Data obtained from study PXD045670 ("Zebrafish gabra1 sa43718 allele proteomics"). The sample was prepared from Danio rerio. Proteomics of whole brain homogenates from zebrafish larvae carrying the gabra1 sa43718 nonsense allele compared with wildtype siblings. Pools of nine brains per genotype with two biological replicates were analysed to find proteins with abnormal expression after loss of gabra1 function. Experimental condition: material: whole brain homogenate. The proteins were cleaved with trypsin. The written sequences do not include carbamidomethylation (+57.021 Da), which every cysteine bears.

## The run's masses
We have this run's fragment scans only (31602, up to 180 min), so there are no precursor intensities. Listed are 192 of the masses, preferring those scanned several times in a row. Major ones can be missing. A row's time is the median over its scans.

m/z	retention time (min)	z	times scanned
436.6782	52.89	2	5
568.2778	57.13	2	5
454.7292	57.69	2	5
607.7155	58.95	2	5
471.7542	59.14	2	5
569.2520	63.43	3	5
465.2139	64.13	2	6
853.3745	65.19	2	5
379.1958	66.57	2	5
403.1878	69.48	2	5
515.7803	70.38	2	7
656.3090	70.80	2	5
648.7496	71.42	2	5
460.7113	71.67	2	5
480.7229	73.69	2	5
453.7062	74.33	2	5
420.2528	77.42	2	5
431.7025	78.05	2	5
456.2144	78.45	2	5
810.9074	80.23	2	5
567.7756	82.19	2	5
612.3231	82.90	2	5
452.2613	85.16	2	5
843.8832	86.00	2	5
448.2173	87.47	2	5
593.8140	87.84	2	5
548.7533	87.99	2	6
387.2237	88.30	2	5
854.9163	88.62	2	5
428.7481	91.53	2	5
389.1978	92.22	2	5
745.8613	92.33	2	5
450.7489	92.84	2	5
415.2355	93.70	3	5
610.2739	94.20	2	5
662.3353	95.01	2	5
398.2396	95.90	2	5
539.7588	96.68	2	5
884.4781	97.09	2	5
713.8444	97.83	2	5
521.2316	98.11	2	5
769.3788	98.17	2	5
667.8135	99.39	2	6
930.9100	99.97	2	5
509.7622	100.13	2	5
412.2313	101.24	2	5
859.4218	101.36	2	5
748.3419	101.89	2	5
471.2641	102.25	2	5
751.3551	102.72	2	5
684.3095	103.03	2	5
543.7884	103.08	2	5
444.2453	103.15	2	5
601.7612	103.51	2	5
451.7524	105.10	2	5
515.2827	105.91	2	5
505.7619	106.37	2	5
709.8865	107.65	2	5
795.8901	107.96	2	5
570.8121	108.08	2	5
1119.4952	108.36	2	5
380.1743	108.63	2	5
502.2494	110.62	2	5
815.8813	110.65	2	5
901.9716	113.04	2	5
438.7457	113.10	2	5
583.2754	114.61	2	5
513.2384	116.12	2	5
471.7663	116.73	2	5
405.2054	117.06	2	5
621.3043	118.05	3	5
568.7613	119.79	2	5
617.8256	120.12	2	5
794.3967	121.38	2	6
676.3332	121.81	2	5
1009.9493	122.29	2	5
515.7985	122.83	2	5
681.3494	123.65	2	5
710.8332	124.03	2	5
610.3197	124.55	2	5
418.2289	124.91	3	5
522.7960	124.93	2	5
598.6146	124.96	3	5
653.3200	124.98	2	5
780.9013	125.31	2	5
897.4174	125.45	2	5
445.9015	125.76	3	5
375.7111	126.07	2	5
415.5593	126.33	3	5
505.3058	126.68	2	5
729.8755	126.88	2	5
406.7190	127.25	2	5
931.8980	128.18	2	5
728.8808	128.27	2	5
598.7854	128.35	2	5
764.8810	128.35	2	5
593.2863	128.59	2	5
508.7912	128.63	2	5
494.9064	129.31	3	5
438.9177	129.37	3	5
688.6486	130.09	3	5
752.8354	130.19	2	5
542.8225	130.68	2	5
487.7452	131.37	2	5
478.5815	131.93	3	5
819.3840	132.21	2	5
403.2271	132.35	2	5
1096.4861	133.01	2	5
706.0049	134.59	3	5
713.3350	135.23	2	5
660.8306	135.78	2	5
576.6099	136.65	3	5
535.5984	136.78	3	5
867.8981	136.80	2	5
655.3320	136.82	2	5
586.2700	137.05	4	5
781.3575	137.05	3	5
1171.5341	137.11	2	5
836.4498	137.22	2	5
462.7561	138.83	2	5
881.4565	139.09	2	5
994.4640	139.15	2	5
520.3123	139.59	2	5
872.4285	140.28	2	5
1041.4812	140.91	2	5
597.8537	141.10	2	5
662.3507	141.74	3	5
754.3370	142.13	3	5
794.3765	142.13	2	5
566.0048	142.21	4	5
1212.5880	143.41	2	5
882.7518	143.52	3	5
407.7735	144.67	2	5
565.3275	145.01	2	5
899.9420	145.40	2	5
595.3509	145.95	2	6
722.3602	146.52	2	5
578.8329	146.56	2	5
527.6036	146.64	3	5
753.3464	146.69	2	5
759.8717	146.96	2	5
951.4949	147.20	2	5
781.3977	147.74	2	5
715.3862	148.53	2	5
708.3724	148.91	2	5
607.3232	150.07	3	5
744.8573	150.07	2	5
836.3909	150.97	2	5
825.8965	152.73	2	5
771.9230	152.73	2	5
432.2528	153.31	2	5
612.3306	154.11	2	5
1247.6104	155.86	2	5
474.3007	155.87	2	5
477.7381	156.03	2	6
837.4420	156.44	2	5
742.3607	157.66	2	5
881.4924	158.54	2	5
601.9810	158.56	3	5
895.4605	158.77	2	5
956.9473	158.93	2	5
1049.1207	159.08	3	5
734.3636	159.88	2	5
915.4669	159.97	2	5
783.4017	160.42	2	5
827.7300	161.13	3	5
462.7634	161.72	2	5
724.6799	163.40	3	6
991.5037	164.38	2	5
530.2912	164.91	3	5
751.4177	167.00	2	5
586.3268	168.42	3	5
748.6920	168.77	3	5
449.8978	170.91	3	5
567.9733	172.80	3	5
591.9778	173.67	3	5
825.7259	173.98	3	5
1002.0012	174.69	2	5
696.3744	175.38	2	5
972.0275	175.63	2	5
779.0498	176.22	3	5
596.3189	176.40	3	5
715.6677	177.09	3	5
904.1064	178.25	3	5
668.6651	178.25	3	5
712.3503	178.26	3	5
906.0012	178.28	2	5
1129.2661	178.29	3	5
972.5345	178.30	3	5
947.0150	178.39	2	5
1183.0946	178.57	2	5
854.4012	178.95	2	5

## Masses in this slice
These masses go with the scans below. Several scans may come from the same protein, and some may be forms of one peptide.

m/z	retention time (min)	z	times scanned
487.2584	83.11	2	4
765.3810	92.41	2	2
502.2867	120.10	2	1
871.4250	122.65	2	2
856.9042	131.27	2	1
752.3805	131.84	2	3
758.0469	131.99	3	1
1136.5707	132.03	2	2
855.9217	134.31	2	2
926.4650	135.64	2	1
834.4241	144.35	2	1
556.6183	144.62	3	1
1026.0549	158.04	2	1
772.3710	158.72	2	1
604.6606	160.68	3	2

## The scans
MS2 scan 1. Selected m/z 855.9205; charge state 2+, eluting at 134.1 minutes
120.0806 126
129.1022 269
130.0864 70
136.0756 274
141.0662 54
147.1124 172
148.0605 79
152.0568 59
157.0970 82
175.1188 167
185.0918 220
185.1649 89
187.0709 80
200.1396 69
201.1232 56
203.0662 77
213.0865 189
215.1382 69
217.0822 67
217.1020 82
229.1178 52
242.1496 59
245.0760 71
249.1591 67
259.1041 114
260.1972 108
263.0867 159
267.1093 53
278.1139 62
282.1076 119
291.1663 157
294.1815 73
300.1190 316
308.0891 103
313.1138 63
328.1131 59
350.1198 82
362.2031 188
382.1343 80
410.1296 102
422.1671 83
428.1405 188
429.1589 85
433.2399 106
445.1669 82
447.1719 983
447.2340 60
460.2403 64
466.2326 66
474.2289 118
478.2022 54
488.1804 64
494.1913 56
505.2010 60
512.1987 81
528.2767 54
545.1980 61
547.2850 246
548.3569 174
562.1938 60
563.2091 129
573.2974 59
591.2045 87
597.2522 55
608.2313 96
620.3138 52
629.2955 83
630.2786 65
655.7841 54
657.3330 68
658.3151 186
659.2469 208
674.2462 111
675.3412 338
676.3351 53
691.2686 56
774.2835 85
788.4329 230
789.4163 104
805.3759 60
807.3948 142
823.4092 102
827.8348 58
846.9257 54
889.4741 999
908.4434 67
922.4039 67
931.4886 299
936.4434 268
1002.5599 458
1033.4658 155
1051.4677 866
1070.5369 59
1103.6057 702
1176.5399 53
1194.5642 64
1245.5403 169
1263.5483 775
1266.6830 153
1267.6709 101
Fragment annotation:
129.1022 → y1-H2O
130.0864 → y1-NH3
136.0756 → immonium Y
147.1124 → y1
187.0709 → b2
259.1041 → int(SGN)
291.1663 → y3
313.1138 → b4-H2O
362.2031 → y4
422.1671 → int(SGNY)
428.1405 → b5-NH3
433.2399 → y5
445.1669 → b5
547.2850 → y6
591.2045 → b6-NH3
608.2313 → b6
657.3330 → y7-H2O
658.3151 → y7-NH3
675.3412 → y7
691.2686 → b7-H2O
788.4329 → y8
889.4741 → y9
1002.5599 → y10
1103.6057 → y11
1266.6830 → y12
Putative peptide: ADSGNYTITIQNAAGSK
Estimated probability: 0.99
Alternatives: n/a
Likely co-fragmented peptide: ESTRVSFEDPDPSDE [z=2] - y1 148.0605, b2 217.0822, y2 263.0867, y3 350.1198, y4 447.1719, b4 474.2289, b5 573.2974, y7 774.2835, b7 807.3948, b8 936.4434, b9 1051.4677, b11 1263.5483

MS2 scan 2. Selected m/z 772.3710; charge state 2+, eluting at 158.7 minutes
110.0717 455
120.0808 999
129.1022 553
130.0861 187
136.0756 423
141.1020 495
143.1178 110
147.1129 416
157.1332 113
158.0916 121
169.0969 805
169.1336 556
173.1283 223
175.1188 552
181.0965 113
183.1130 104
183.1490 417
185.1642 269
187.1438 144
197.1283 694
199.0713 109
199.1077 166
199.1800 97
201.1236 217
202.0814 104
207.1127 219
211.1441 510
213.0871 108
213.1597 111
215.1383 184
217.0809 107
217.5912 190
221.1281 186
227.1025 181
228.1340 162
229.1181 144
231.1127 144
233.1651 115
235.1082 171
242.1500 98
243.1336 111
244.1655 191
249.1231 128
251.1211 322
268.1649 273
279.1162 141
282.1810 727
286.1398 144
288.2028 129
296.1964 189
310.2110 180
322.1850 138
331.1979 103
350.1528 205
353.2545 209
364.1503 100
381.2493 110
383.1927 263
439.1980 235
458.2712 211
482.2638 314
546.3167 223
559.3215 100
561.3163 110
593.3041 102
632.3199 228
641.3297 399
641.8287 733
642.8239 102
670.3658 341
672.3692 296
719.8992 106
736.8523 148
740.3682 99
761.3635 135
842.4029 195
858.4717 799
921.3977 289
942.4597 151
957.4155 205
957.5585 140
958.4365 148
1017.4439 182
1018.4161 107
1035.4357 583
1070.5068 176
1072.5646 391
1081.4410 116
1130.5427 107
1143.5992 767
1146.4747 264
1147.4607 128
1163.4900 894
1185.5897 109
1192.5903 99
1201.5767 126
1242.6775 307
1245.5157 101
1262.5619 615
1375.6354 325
Fragment annotation:
120.0808 → immonium F
136.0756 → immonium Y
141.1020 → a2
158.0916 → y1-NH3
169.0969 → b2
175.1188 → y1
282.1810 → b3
310.2110 → int(PLV)
322.1850 → y2
353.2545 → a4
381.2493 → b4
632.3199 → y4
736.8523 → y11²⁺
761.3635 → y5
921.3977 → y6
1018.4161 → y7-NH3
1035.4357 → y7
1146.4747 → y8-NH3
1163.4900 → y8
1262.5619 → y9
1375.6354 → y10
Putative peptide: APLVQNCEYFFR
Estimated probability: 0.99
Alternatives: n/a

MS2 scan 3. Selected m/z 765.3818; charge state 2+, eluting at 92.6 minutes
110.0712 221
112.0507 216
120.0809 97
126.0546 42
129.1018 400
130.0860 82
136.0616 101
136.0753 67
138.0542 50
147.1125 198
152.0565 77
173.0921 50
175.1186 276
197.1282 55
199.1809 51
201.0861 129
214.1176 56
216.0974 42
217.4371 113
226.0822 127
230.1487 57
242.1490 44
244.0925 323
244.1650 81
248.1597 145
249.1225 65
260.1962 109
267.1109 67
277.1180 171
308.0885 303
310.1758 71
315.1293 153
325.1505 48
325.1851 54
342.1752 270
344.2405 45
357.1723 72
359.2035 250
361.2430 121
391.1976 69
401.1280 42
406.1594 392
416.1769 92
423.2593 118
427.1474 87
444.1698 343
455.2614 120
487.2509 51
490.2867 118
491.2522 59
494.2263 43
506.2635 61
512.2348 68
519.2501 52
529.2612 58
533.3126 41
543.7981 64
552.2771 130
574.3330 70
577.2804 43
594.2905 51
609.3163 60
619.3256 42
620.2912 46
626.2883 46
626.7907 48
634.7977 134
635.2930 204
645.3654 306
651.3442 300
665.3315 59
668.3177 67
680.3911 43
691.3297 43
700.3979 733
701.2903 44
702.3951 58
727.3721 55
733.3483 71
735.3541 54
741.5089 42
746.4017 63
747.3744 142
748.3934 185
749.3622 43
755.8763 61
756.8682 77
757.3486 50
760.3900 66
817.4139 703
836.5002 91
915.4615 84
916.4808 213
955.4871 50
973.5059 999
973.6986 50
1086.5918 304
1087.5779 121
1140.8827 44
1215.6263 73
Fragment annotation:
173.0921 → a2
175.1186 → y1
201.0861 → b2
214.1176 → int(GVG)
244.0925 → int(GDA)
315.1293 → b3
342.1752 → y3-NH3
359.2035 → y3
416.1769 → a4
427.1474 → b4-NH3
444.1698 → b4
487.2509 → y10²⁺
543.7981 → y11²⁺
574.3330 → y5
577.2804 → b12-H2O²⁺
626.2883 → b13-NH3²⁺
626.7907 → b13-NH3²⁺ iso1
634.7977 → b13²⁺
645.3654 → y6
665.3315 → y13²⁺
756.8682 → precursor-NH3²⁺
760.3900 → y7
817.4139 → y8
916.4808 → y9
955.4871 → y10-H2O
973.5059 → y10
1086.5918 → y11
1215.6263 → y12
Putative peptide: AENEIGVGDASKPSR
Estimated probability: 0.99
Alternatives: n/a

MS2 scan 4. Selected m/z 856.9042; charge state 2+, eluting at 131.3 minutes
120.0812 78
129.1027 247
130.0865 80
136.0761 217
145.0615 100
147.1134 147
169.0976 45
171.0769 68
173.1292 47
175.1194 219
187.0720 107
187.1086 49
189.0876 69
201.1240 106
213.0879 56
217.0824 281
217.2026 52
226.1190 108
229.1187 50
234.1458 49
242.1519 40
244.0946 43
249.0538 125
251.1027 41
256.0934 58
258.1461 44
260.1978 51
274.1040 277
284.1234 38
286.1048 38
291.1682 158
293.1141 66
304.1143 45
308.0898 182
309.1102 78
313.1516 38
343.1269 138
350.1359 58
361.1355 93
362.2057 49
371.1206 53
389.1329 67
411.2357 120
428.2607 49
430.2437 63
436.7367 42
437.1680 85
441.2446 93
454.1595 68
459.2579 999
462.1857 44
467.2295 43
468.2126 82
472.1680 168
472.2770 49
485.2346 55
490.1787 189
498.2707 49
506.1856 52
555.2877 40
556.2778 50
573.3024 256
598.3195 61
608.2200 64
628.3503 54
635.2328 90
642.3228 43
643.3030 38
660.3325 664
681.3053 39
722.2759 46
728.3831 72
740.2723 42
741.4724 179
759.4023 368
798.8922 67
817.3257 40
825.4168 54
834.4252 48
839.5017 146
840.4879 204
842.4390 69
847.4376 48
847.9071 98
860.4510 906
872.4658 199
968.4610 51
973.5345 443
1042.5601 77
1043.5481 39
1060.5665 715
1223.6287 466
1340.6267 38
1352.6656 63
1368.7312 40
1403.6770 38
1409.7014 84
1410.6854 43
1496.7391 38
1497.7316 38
Fragment annotation:
129.1027 → y1-H2O
130.0865 → y1-NH3
136.0761 → immonium Y
145.0615 → int(SG)
147.1134 → y1
169.0976 → int(PA)
173.1292 → int(SL-CO)
187.0720 → int(GE)
187.1086 → int(VS)
189.0876 → a2
201.1240 → int(SL)
217.0824 → b2
226.1190 → int(PAG)
234.1458 → y2
251.1027 → int(YS)
256.0934 → int(SGE-H2O)
274.1040 → int(SGE)
286.1048 → b3-H2O
291.1682 → y3
293.1141 → int(EY)
304.1143 → b3
313.1516 → int(PAGS)
343.1269 → b4-H2O
350.1359 → int(GEY)
361.1355 → b4
362.2057 → y4
389.1329 → int(DSGE)
437.1680 → int(SGEY)
441.2446 → y5-H2O
459.2579 → y5
462.1857 → a5
472.1680 → b5-H2O
490.1787 → b5
555.2877 → y6-H2O
556.2778 → y6-NH3
573.3024 → y6
635.2328 → b6-H2O
642.3228 → y7-H2O
643.3030 → y7-NH3
660.3325 → y7
740.2723 → b7
759.4023 → y8
842.4390 → y9-H2O
847.9071 → precursor-H2O²⁺
860.4510 → y9
973.5345 → y10
1042.5601 → y11-H2O
1043.5481 → y11-NH3
1060.5665 → y11
1223.6287 → y12
1352.6656 → y13
1409.7014 → y14
1496.7391 → y15
1497.7316 → y15 iso1
Putative peptide: TDSGEYSLTVSNPAGSK
Estimated probability: 0.99
Alternatives: n/a

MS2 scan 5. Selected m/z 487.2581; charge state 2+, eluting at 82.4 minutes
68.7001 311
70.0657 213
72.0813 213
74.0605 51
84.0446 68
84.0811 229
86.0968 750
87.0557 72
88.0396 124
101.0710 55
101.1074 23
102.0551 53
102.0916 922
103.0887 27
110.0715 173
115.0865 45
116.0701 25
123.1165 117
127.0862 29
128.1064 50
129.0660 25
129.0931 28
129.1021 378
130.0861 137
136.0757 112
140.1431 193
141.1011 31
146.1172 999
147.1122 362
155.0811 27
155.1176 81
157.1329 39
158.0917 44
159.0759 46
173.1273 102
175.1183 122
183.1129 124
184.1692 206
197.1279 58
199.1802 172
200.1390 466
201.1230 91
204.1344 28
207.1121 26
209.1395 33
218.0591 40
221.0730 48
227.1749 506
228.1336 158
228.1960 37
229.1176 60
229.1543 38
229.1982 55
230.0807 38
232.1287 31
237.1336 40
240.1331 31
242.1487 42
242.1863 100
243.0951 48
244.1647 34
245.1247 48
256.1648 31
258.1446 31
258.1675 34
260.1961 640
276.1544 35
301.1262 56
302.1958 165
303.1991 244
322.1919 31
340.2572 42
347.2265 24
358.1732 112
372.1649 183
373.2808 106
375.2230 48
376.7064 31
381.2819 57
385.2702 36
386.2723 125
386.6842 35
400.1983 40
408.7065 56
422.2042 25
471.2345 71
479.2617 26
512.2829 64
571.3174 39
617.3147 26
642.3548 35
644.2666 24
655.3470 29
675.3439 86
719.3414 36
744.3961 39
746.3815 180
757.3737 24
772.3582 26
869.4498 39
Fragment annotation:
72.0813 → immonium V
84.0446 → immonium E-H2O
84.0811 → immonium K-NH3
86.0968 → immonium L/I
87.0557 → a1
101.1074 → immonium K
102.0551 → immonium E
110.0715 → immonium H
129.1021 → y1-H2O
130.0861 → y1-NH3
136.0757 → immonium Y
147.1122 → y1
200.1390 → a2
228.1336 → b2
258.1446 → y2-H2O
276.1544 → y2
372.1649 → int(AYH)
375.2230 → y3
400.1983 → int(YHV)
471.2345 → int(AYHV)
512.2829 → y4
675.3439 → y5
746.3815 → y6
Putative peptide: NLAYHVEK
Estimated probability: 0.99
Alternatives: n/a

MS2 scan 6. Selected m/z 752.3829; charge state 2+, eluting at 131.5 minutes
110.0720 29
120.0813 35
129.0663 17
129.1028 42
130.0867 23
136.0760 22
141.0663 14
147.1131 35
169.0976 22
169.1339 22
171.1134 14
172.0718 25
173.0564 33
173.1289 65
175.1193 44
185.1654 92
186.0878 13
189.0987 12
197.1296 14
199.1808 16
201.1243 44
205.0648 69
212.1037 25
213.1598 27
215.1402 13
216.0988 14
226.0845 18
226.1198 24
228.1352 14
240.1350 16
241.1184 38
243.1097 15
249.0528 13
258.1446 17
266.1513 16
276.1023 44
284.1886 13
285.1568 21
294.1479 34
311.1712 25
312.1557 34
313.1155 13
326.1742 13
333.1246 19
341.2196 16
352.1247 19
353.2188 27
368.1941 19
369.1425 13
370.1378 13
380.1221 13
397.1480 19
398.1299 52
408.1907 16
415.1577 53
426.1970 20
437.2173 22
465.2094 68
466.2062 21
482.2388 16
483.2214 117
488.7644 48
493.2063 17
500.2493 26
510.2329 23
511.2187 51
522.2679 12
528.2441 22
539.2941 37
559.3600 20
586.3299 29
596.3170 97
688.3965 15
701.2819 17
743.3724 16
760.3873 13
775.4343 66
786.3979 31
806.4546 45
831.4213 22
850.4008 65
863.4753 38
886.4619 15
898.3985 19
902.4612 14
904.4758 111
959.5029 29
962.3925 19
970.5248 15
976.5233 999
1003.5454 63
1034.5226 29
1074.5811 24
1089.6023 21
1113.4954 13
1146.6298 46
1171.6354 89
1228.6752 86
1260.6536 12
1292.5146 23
Fragment annotation:
141.0663 → b2-CH4SO
175.1193 → y1
205.0648 → b2
212.1037 → b3-CH4SO
276.1023 → b3
333.1246 → b4
437.2173 → b6-CH4SO
559.3600 → y5
688.3965 → y6
743.3724 → precursor-H2O²⁺
775.4343 → y7
886.4619 → y8-H2O
904.4758 → y8
1003.5454 → y9
1074.5811 → y10
1171.6354 → y11
Putative peptide: M[Oxidation]GAGPAVESESIIAR
Estimated probability: 0.90
Alternatives: n/a

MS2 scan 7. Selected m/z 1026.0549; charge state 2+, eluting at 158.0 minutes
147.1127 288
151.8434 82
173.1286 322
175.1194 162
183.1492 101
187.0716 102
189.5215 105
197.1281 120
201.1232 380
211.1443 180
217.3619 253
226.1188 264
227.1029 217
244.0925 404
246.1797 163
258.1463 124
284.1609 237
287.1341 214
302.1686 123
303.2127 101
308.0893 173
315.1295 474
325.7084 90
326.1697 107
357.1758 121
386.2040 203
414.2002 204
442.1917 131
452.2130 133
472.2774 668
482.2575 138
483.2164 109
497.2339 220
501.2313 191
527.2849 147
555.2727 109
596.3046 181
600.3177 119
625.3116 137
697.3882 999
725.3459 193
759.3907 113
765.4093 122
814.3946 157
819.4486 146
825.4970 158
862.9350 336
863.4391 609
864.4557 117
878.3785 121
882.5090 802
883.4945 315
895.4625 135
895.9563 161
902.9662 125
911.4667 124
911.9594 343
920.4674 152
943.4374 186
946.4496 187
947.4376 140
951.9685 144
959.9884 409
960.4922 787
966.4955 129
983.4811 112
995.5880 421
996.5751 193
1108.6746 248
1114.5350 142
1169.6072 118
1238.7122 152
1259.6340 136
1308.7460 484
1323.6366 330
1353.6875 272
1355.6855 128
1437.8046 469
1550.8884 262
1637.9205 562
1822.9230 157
Fragment annotation:
147.1127 → y1
173.1286 → int(SI-CO)
187.0716 → int(DA)
201.1232 → int(SI)
226.1188 → int(PQ)
227.1029 → int(PE)
244.0925 → b3
246.1797 → y2
258.1463 → int(AVS)
287.1341 → a4
315.1295 → b4
326.1697 → int(PEV)
386.2040 → a5
414.2002 → b5
452.2130 → int(PQPE)
472.2774 → y4
483.2164 → b6-H2O
501.2313 → b6
596.3046 → b7-H2O
697.3882 → y6
725.3459 → b8-H2O
814.3946 → b9
819.4486 → y15²⁺
825.4970 → y7
882.5090 → y8
943.4374 → b10
995.5880 → y9
1108.6746 → y10
1169.6072 → b12
1308.7460 → y12
1437.8046 → y13
1550.8884 → y14
1637.9205 → y15
Putative peptide: AGDAVSIEAELLGKPQPEVK
Estimated probability: 0.99
Alternatives: n/a

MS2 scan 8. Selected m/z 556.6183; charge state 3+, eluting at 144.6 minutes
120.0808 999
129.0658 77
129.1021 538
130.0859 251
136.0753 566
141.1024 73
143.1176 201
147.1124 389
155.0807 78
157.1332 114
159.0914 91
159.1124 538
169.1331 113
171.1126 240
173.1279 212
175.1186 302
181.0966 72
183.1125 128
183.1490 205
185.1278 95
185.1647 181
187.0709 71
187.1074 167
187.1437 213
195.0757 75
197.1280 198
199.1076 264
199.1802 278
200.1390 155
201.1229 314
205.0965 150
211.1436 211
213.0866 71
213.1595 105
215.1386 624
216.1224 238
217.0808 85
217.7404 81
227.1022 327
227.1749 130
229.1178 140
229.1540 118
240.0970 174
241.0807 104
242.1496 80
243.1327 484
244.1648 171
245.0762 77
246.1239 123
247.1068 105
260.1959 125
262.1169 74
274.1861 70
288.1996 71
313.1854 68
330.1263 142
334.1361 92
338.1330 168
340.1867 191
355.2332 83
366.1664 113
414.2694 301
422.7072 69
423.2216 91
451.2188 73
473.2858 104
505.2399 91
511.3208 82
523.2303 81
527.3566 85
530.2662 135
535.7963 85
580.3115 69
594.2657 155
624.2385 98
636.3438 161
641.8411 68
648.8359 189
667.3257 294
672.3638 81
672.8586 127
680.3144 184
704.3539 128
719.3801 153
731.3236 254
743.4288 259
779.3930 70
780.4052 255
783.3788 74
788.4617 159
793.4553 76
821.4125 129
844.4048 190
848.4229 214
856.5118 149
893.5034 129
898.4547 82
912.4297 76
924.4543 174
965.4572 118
Fragment annotation:
175.1186 → y1
205.0965 → y3²⁺
215.1386 → a2
243.1327 → b2
262.1169 → y4²⁺
366.1664 → y6²⁺
422.7072 → y7²⁺
451.2188 → b4-H2O
523.2303 → y4
530.2662 → y5-CH4SO
535.7963 → y9²⁺
594.2657 → y5
648.8359 → y11²⁺
667.3257 → y6-CH4SO
704.3539 → y12-H2O²⁺
731.3236 → y6
780.4052 → y7-CH4SO
844.4048 → y7
Putative peptide: LEEPELLLHANM[Oxidation]SR
Estimated probability: 0.99
Alternatives: n/a
Likely co-fragmented peptide: EQLSELPGLK [z=2] - y1 147.1124, y2 260.1959, y4 414.2694, y5 527.3566, y7 743.4288, y8 856.5118

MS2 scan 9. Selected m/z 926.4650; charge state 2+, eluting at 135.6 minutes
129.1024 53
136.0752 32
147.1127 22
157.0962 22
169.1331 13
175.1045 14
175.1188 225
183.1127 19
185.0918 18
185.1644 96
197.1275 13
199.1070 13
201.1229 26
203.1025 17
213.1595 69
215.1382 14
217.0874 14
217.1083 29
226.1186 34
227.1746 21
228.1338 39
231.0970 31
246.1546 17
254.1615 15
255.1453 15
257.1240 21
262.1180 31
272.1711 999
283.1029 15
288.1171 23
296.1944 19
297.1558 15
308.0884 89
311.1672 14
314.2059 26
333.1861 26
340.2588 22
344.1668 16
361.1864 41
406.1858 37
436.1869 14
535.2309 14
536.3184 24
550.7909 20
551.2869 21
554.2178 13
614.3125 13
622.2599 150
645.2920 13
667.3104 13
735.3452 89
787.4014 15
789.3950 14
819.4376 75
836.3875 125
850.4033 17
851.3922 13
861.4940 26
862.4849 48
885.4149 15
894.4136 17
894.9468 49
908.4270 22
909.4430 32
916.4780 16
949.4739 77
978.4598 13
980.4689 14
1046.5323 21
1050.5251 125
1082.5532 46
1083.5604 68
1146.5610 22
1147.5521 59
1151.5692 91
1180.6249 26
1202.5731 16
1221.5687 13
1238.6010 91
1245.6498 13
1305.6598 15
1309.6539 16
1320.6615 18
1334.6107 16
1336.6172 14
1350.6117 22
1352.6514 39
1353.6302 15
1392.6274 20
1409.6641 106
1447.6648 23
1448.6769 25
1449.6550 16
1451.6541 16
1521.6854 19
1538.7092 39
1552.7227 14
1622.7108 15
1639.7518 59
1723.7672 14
Fragment annotation:
175.1188 → y1
185.1644 → a2
213.1595 → b2
246.1546 → y2
288.1171 → int(TEG)
296.1944 → b3-H2O
314.2059 → b3
406.1858 → y3
535.2309 → y4
614.3125 → b6
622.2599 → y5
735.3452 → y6
836.3875 → y7
949.4739 → y8
1050.5251 → y9
1151.5692 → y10
1221.5687 → y11-NH3
1238.6010 → y11
1352.6514 → y12
1392.6274 → y13-NH3
1409.6641 → y13
1521.6854 → y14-NH3
1538.7092 → y14
1639.7518 → y15
Putative peptide: IVTEGNSTTLTISECAR
Estimated probability: 0.90
Alternatives: n/a

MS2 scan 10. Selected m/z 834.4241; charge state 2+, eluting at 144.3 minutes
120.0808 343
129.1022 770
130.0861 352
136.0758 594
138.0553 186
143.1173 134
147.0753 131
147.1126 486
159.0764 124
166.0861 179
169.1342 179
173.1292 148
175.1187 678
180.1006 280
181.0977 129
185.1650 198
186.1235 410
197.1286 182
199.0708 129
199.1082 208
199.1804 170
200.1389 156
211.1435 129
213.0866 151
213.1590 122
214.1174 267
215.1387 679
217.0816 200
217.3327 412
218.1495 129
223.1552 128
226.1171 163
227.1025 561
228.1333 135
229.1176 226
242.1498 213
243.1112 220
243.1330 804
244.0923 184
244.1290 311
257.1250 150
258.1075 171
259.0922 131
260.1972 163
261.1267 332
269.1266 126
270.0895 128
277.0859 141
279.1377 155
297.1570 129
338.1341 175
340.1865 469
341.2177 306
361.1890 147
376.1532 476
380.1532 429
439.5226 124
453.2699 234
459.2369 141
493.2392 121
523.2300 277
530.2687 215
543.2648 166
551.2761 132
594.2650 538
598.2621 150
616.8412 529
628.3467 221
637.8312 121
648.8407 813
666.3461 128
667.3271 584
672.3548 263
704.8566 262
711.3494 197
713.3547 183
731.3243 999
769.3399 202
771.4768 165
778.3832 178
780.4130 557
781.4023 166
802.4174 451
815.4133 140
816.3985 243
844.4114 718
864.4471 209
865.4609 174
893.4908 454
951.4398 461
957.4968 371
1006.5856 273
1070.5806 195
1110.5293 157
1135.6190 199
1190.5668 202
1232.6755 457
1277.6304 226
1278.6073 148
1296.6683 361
The same neutral mass as scan 8, at another charge and at about the same time. Recurring here: scan 8's b2, y1, y4, y5, y6, y7 and y11²⁺.
Fragment annotation:
175.1187 → y1
215.1387 → a2
243.1330 → b2
340.1865 → int(PEL)
453.2699 → int(PELL)
523.2300 → y4
530.2687 → y5-CH4SO
594.2650 → y5
598.2621 → b5
616.8412 → y11-CH4SO²⁺
648.8407 → y11²⁺
667.3271 → y6-CH4SO
704.8566 → y12-NH3²⁺
711.3494 → b6
713.3547 → y12²⁺
731.3243 → y6
780.4130 → y7-CH4SO
844.4114 → y7
893.4908 → y8-CH4SO
957.4968 → y8
1070.5806 → y9
1135.6190 → y10-CH4SO
1232.6755 → y11-CH4SO
1296.6683 → y11
Putative peptide: LEEPELLLHANM[Oxidation]SR
Estimated probability: 0.99
Alternatives: n/a

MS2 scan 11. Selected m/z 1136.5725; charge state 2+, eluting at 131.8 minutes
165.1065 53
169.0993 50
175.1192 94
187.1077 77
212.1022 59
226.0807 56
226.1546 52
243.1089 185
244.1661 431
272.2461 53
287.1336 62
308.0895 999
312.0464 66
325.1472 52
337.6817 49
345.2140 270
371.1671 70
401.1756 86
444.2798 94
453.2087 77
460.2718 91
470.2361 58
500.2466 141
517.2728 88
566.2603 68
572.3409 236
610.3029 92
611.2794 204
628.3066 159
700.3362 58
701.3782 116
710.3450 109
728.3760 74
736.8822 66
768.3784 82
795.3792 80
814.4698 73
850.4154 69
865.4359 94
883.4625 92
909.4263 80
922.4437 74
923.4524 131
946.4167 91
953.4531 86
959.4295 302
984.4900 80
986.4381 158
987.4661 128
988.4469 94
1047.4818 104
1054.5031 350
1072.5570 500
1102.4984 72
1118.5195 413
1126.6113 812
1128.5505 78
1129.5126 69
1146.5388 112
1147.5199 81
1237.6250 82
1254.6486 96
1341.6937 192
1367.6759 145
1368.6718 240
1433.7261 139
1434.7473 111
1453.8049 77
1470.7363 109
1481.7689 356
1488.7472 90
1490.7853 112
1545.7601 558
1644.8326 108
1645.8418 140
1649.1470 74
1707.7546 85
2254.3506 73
Fragment annotation:
169.0993 → b2-H2O
187.1077 → b2
226.1546 → y2-H2O
244.1661 → y2
287.1336 → int(SAQ)
345.2140 → y3
371.1671 → int(QNQ)
401.1756 → int(SAQN)
444.2798 → y4
470.2361 → int(QNQV)
500.2466 → b5
572.3409 → y6
610.3029 → b6-H2O
611.2794 → b6-NH3
628.3066 → b6
701.3782 → y7
710.3450 → b7-NH3
814.4698 → y8
1126.6113 → y11
1341.6937 → y13
1470.7363 → y14-H2O
1481.7689 → y15-CH4SO
1488.7472 → y14
1545.7601 → y15
1644.8326 → y16
1645.8418 → y16 iso1
Putative peptide: VSAQNQVGM[Oxidation]SQPTNLEGAVTPK
Estimated probability: 0.90
Alternatives: n/a

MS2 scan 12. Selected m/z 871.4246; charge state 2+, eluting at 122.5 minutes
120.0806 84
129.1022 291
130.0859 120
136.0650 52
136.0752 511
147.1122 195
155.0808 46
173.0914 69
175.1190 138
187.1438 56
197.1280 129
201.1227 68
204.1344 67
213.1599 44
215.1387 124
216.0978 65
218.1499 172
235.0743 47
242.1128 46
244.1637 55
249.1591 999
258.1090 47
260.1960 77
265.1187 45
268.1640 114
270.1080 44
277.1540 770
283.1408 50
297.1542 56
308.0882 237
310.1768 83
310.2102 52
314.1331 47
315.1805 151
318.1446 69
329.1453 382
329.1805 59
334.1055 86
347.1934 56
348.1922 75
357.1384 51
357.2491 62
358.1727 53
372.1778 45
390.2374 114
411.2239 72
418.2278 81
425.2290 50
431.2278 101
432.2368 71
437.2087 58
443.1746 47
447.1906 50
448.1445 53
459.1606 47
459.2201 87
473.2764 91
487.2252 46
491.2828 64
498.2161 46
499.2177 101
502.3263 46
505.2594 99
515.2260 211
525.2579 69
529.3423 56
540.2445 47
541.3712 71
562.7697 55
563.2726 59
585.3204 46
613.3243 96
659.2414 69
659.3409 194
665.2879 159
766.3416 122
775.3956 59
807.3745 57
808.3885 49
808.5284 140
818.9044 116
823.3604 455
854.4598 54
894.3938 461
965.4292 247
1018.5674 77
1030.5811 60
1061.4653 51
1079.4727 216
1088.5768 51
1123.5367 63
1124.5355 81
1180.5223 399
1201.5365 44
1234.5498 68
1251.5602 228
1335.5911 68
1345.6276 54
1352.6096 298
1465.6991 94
Fragment annotation:
129.1022 → y1-H2O
130.0859 → y1-NH3
136.0752 → immonium Y
147.1122 → y1
155.0808 → int(TA-H2O)
173.0914 → int(TA)
187.1438 → int(IT-CO)
197.1280 → int(IT-H2O)
201.1227 → y2-NH3
215.1387 → int(IT)
216.0978 → int(TN)
218.1499 → y2
249.1591 → a2
277.1540 → b2
329.1805 → y3-H2O
347.1934 → y3
358.1727 → int(ATNA)
390.2374 → b3
418.2278 → y4
473.2764 → b4-H2O
491.2828 → b4
505.2594 → y5
540.2445 → y11²⁺
665.2879 → y6
766.3416 → y7
823.3604 → y8
894.3938 → y9
965.4292 → y10
1061.4653 → y11-H2O
1079.4727 → y11
1180.5223 → y12
1234.5498 → y13-NH3
1251.5602 → y13
1335.5911 → y14-NH3
1352.6096 → y14
1465.6991 → y15
Putative peptide: YIITATNAAGTCSAEAK
Estimated probability: 0.99
Alternatives: n/a

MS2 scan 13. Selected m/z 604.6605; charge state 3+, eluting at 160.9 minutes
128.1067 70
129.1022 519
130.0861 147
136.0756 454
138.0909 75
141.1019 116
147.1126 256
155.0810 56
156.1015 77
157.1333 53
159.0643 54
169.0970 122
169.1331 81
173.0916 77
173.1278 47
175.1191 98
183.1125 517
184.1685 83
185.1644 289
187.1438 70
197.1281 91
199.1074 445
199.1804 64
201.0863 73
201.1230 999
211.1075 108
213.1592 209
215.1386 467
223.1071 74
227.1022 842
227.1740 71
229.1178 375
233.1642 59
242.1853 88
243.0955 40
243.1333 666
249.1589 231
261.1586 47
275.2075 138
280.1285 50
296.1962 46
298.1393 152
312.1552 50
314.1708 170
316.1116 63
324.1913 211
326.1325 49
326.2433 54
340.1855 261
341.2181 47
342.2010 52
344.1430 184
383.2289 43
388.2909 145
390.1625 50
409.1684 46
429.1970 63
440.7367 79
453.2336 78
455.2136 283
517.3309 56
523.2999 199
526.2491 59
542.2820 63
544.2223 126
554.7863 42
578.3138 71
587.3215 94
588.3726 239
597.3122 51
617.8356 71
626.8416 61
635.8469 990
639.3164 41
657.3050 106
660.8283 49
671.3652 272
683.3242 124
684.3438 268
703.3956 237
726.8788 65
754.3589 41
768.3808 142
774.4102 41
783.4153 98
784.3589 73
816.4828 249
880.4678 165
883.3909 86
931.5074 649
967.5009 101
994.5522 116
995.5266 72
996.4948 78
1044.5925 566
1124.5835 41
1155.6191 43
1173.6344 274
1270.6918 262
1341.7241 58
Fragment annotation:
129.1022 → y1-H2O
130.0861 → y1-NH3
141.1019 → int(AP-CO)
147.1126 → y1
169.0970 → int(AP)
173.0916 → int(EA-CO)
185.1644 → int(VL-CO)
199.1074 → int(PE-CO)
201.0863 → int(EA)
201.1230 → a2
211.1075 → b2-H2O
213.1592 → int(VL)
215.1386 → int(LE-CO)
227.1022 → int(PE)
229.1178 → b2
242.1853 → int(LK)
243.1333 → int(LE)
275.2075 → y2
280.1285 → int(EAP-H2O)
298.1393 → int(EAP)
314.1708 → int(LEA)
316.1116 → int(DAE)
324.1913 → b3-H2O
340.1855 → int(PEI)
342.2010 → b3
344.1430 → int(DLD)
388.2909 → y3
429.1970 → int(LDAE)
453.2336 → b4-H2O
455.2136 → int(PEID)
517.3309 → y4
542.2820 → b5
578.3138 → y10-H2O²⁺
587.3215 → y10²⁺
588.3726 → y5
626.8416 → y11-H2O²⁺
635.8469 → y11²⁺
671.3652 → y12²⁺
683.3242 → int(PEIDLD)
703.3956 → y6
726.8788 → y13-H2O²⁺
768.3808 → b7
816.4828 → y7
931.5074 → y8
996.4948 → b9
1044.5925 → y9
1155.6191 → y10-H2O
1173.6344 → y10
1270.6918 → y11
1341.7241 → y12
Putative peptide: EVLEAPEIDLDAELKK
Estimated probability: 0.99
Alternatives: n/a

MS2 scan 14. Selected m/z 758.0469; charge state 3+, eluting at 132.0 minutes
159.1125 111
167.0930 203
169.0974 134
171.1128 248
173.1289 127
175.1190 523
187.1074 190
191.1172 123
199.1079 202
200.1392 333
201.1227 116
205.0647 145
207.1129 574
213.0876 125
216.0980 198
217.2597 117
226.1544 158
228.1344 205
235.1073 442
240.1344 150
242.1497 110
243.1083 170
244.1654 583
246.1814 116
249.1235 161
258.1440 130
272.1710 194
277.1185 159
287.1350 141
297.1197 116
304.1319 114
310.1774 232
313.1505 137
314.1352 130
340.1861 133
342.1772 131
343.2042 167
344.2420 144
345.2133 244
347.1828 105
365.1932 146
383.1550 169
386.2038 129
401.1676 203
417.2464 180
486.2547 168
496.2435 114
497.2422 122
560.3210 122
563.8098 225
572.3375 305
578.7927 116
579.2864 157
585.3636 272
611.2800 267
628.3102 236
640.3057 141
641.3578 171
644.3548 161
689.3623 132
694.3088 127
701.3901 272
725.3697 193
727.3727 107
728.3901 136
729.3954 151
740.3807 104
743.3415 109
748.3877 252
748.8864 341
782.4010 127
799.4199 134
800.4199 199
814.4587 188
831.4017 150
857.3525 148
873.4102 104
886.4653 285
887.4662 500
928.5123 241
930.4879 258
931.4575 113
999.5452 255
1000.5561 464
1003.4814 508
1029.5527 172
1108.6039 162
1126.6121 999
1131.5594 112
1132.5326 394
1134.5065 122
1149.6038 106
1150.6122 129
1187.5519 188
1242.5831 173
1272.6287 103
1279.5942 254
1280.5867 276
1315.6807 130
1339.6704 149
Same neutral mass as scan 11, at another charge and at about the same time. Recurring here: scan 11's b2, b6, y2, y3, y6, y7, y8 and y11.
Fragment annotation:
159.1125 → a2
169.0974 → b2-H2O
187.1074 → b2
226.1544 → y2-H2O
228.1344 → int(GAV)
240.1344 → b3-H2O
244.1654 → y2
258.1440 → b3
287.1350 → int(SAQ)
304.1319 → int(VGM[Oxidation])
313.1505 → int(SQP)
342.1772 → int(NQV)
345.2133 → y3
386.2038 → b4
563.8098 → y11²⁺
572.3375 → y6
611.2800 → b6-NH3
628.3102 → b6
701.3901 → y7
727.3727 → b7
814.4587 → y8
928.5123 → y9
1029.5527 → y10
1108.6039 → y11-H2O
1126.6121 → y11
Putative peptide: VSAQNQVGM[Oxidation]SQPTNLEGAVTPK
Estimated probability: 0.99
Alternatives: n/a
Likely co-fragmented peptide: TPDSILSASPATQPK [z=2] - b2 199.1079, b3 314.1352, b4 401.1676, y6 641.3578, y7 728.3901, y9 886.4653, y10 999.5452

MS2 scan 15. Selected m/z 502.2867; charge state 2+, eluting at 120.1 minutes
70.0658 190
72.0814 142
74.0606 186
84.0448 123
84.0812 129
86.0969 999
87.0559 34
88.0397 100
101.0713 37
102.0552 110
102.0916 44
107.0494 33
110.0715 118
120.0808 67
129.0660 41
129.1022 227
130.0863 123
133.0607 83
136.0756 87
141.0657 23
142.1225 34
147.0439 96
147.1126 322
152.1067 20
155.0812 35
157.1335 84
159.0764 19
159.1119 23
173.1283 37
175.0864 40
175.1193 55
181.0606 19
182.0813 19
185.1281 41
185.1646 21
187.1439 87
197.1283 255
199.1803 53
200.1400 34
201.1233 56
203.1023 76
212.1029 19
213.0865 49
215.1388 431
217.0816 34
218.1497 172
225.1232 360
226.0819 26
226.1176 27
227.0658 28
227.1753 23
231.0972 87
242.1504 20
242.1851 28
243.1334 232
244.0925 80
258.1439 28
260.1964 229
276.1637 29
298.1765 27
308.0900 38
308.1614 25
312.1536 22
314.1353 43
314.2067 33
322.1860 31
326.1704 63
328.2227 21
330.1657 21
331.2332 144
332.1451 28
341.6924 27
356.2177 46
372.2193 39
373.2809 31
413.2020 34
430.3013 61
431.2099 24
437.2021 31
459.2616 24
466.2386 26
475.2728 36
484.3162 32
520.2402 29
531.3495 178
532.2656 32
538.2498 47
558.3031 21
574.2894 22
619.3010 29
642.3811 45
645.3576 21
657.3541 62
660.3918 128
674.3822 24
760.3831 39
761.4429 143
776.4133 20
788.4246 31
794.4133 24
Fragment annotation:
72.0814 → immonium V
74.0606 → immonium T
84.0448 → immonium E-H2O
84.0812 → immonium K-NH3
86.0969 → immonium L/I
102.0552 → a1
129.1022 → y1-H2O
130.0863 → y1-NH3
147.1126 → y1
157.1335 → int(LA-CO)
185.1281 → int(LA)
200.1400 → y2-H2O
201.1233 → y2-NH3
203.1023 → int(TE-CO)
213.0865 → int(TE-H2O)
215.1388 → a2
218.1497 → y2
225.1232 → b2-H2O
231.0972 → int(TE)
243.1334 → b2
312.1536 → int(ETV-H2O)
314.1353 → int(TET-H2O)
314.2067 → y3-NH3
322.1860 → y6-NH3²⁺
326.1704 → b3-H2O
330.1657 → int(ETV)
331.2332 → y3
332.1451 → int(TET)
372.2193 → y7-H2O²⁺
430.3013 → y4
431.2099 → int(TETV)
531.3495 → y5
642.3811 → y6-H2O
660.3918 → y6
761.4429 → y7
Putative peptide: ELTETVLAK
Estimated probability: 0.99
Alternatives: n/a

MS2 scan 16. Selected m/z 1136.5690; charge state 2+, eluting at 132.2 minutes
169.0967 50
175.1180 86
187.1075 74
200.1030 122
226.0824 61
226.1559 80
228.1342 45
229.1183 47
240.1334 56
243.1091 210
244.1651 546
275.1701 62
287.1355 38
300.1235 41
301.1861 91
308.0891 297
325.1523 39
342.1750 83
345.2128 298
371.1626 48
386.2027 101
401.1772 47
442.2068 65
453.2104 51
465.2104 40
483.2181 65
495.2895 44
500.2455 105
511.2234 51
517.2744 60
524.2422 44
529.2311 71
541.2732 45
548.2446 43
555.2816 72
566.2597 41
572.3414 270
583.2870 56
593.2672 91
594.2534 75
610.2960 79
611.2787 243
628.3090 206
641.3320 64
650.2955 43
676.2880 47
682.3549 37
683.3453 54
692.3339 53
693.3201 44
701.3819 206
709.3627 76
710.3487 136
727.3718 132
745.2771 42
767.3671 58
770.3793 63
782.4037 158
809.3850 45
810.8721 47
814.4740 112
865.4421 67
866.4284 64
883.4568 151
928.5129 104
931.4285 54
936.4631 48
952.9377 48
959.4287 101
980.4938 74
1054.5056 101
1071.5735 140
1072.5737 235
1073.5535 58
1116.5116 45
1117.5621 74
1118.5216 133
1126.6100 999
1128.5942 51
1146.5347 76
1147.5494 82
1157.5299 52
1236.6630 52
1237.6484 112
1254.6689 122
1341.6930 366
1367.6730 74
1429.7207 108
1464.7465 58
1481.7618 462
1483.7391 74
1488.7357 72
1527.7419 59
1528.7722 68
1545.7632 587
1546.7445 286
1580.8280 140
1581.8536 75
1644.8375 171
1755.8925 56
The same neutral mass as scan 14, at another charge and at about the same time. The peaks in common include scan 14's b7, y2, y3, y6, y7, y8, y9 and y11.
Fragment annotation:
169.0967 → b2-H2O
187.1075 → b2
200.1030 → int(AQ)
226.1559 → y2-H2O
228.1342 → int(QV)
240.1334 → b3-H2O
243.1091 → int(QN)
244.1651 → y2
287.1355 → int(SAQ)
342.1750 → int(NQV)
345.2128 → y3
386.2027 → b4
401.1772 → int(SAQN)
442.2068 → int(AQNQ)
483.2181 → b5-NH3
500.2455 → b5
572.3414 → y6
610.2960 → b6-H2O
611.2787 → b6-NH3
628.3090 → b6
701.3819 → y7
709.3627 → b7-H2O
710.3487 → b7-NH3
727.3718 → b7
767.3671 → b8-NH3
814.4740 → y8
928.5129 → y9
931.4285 → b9
1126.6100 → y11
1236.6630 → y12-H2O
1237.6484 → y12-NH3
1254.6689 → y12
1341.6930 → y13
1481.7618 → y15-CH4SO
1488.7357 → y14
1527.7419 → y15-H2O
1545.7632 → y15
1580.8280 → y16-CH4SO
1644.8375 → y16
Putative peptide: VSAQNQVGM[Oxidation]SQPTNLEGAVTPK
Estimated probability: 0.99
Alternatives: n/a

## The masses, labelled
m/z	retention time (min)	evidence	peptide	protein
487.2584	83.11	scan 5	NLAYHVEK	ttn.1
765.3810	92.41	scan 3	AENEIGVGDASKPSR	ttn.1
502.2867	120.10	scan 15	ELTETVLAK	ttn.1
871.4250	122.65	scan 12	YIITATNAAGTCSAEAK	ttn.1
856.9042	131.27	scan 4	TDSGEYSLTVSNPAGSK	ttn.1
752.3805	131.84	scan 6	M[Oxidation]GAGPAVESESIIAR	ttn.1
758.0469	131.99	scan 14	VSAQNQVGM[Oxidation]SQPTNLEGAVTPK	ttn.1
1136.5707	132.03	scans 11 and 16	VSAQNQVGM[Oxidation]SQPTNLEGAVTPK	ttn.1
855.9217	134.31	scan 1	ADSGNYTITIQNAAGSK	ttn.1
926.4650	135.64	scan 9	IVTEGNSTTLTISECAR	ttn.1
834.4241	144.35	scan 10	LEEPELLLHANM[Oxidation]SR	ttn.1
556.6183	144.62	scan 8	LEEPELLLHANM[Oxidation]SR	ttn.1
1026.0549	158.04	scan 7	AGDAVSIEAELLGKPQPEVK	ttn.1
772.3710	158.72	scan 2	APLVQNCEYFFR	ttn.1
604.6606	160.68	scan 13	EVLEAPEIDLDAELKK	ttn.1

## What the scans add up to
- Scans 1, 2, 3, 4, 5, 6, 7, 8, 9, 10, 11, 12, 13, 14, 15 and 16: 13 peptides of Titin isoform X1 (ttn.1, A0AC58GHJ4). These scans cover residues 11492-11505, 11561-11577, 11838-11871, 12172-12180, 12342-12353, 12412-12419, 12495-12514, 12554-12570, 12656-12670, 12752-12766 and 12857-12894 of its 27553 residues.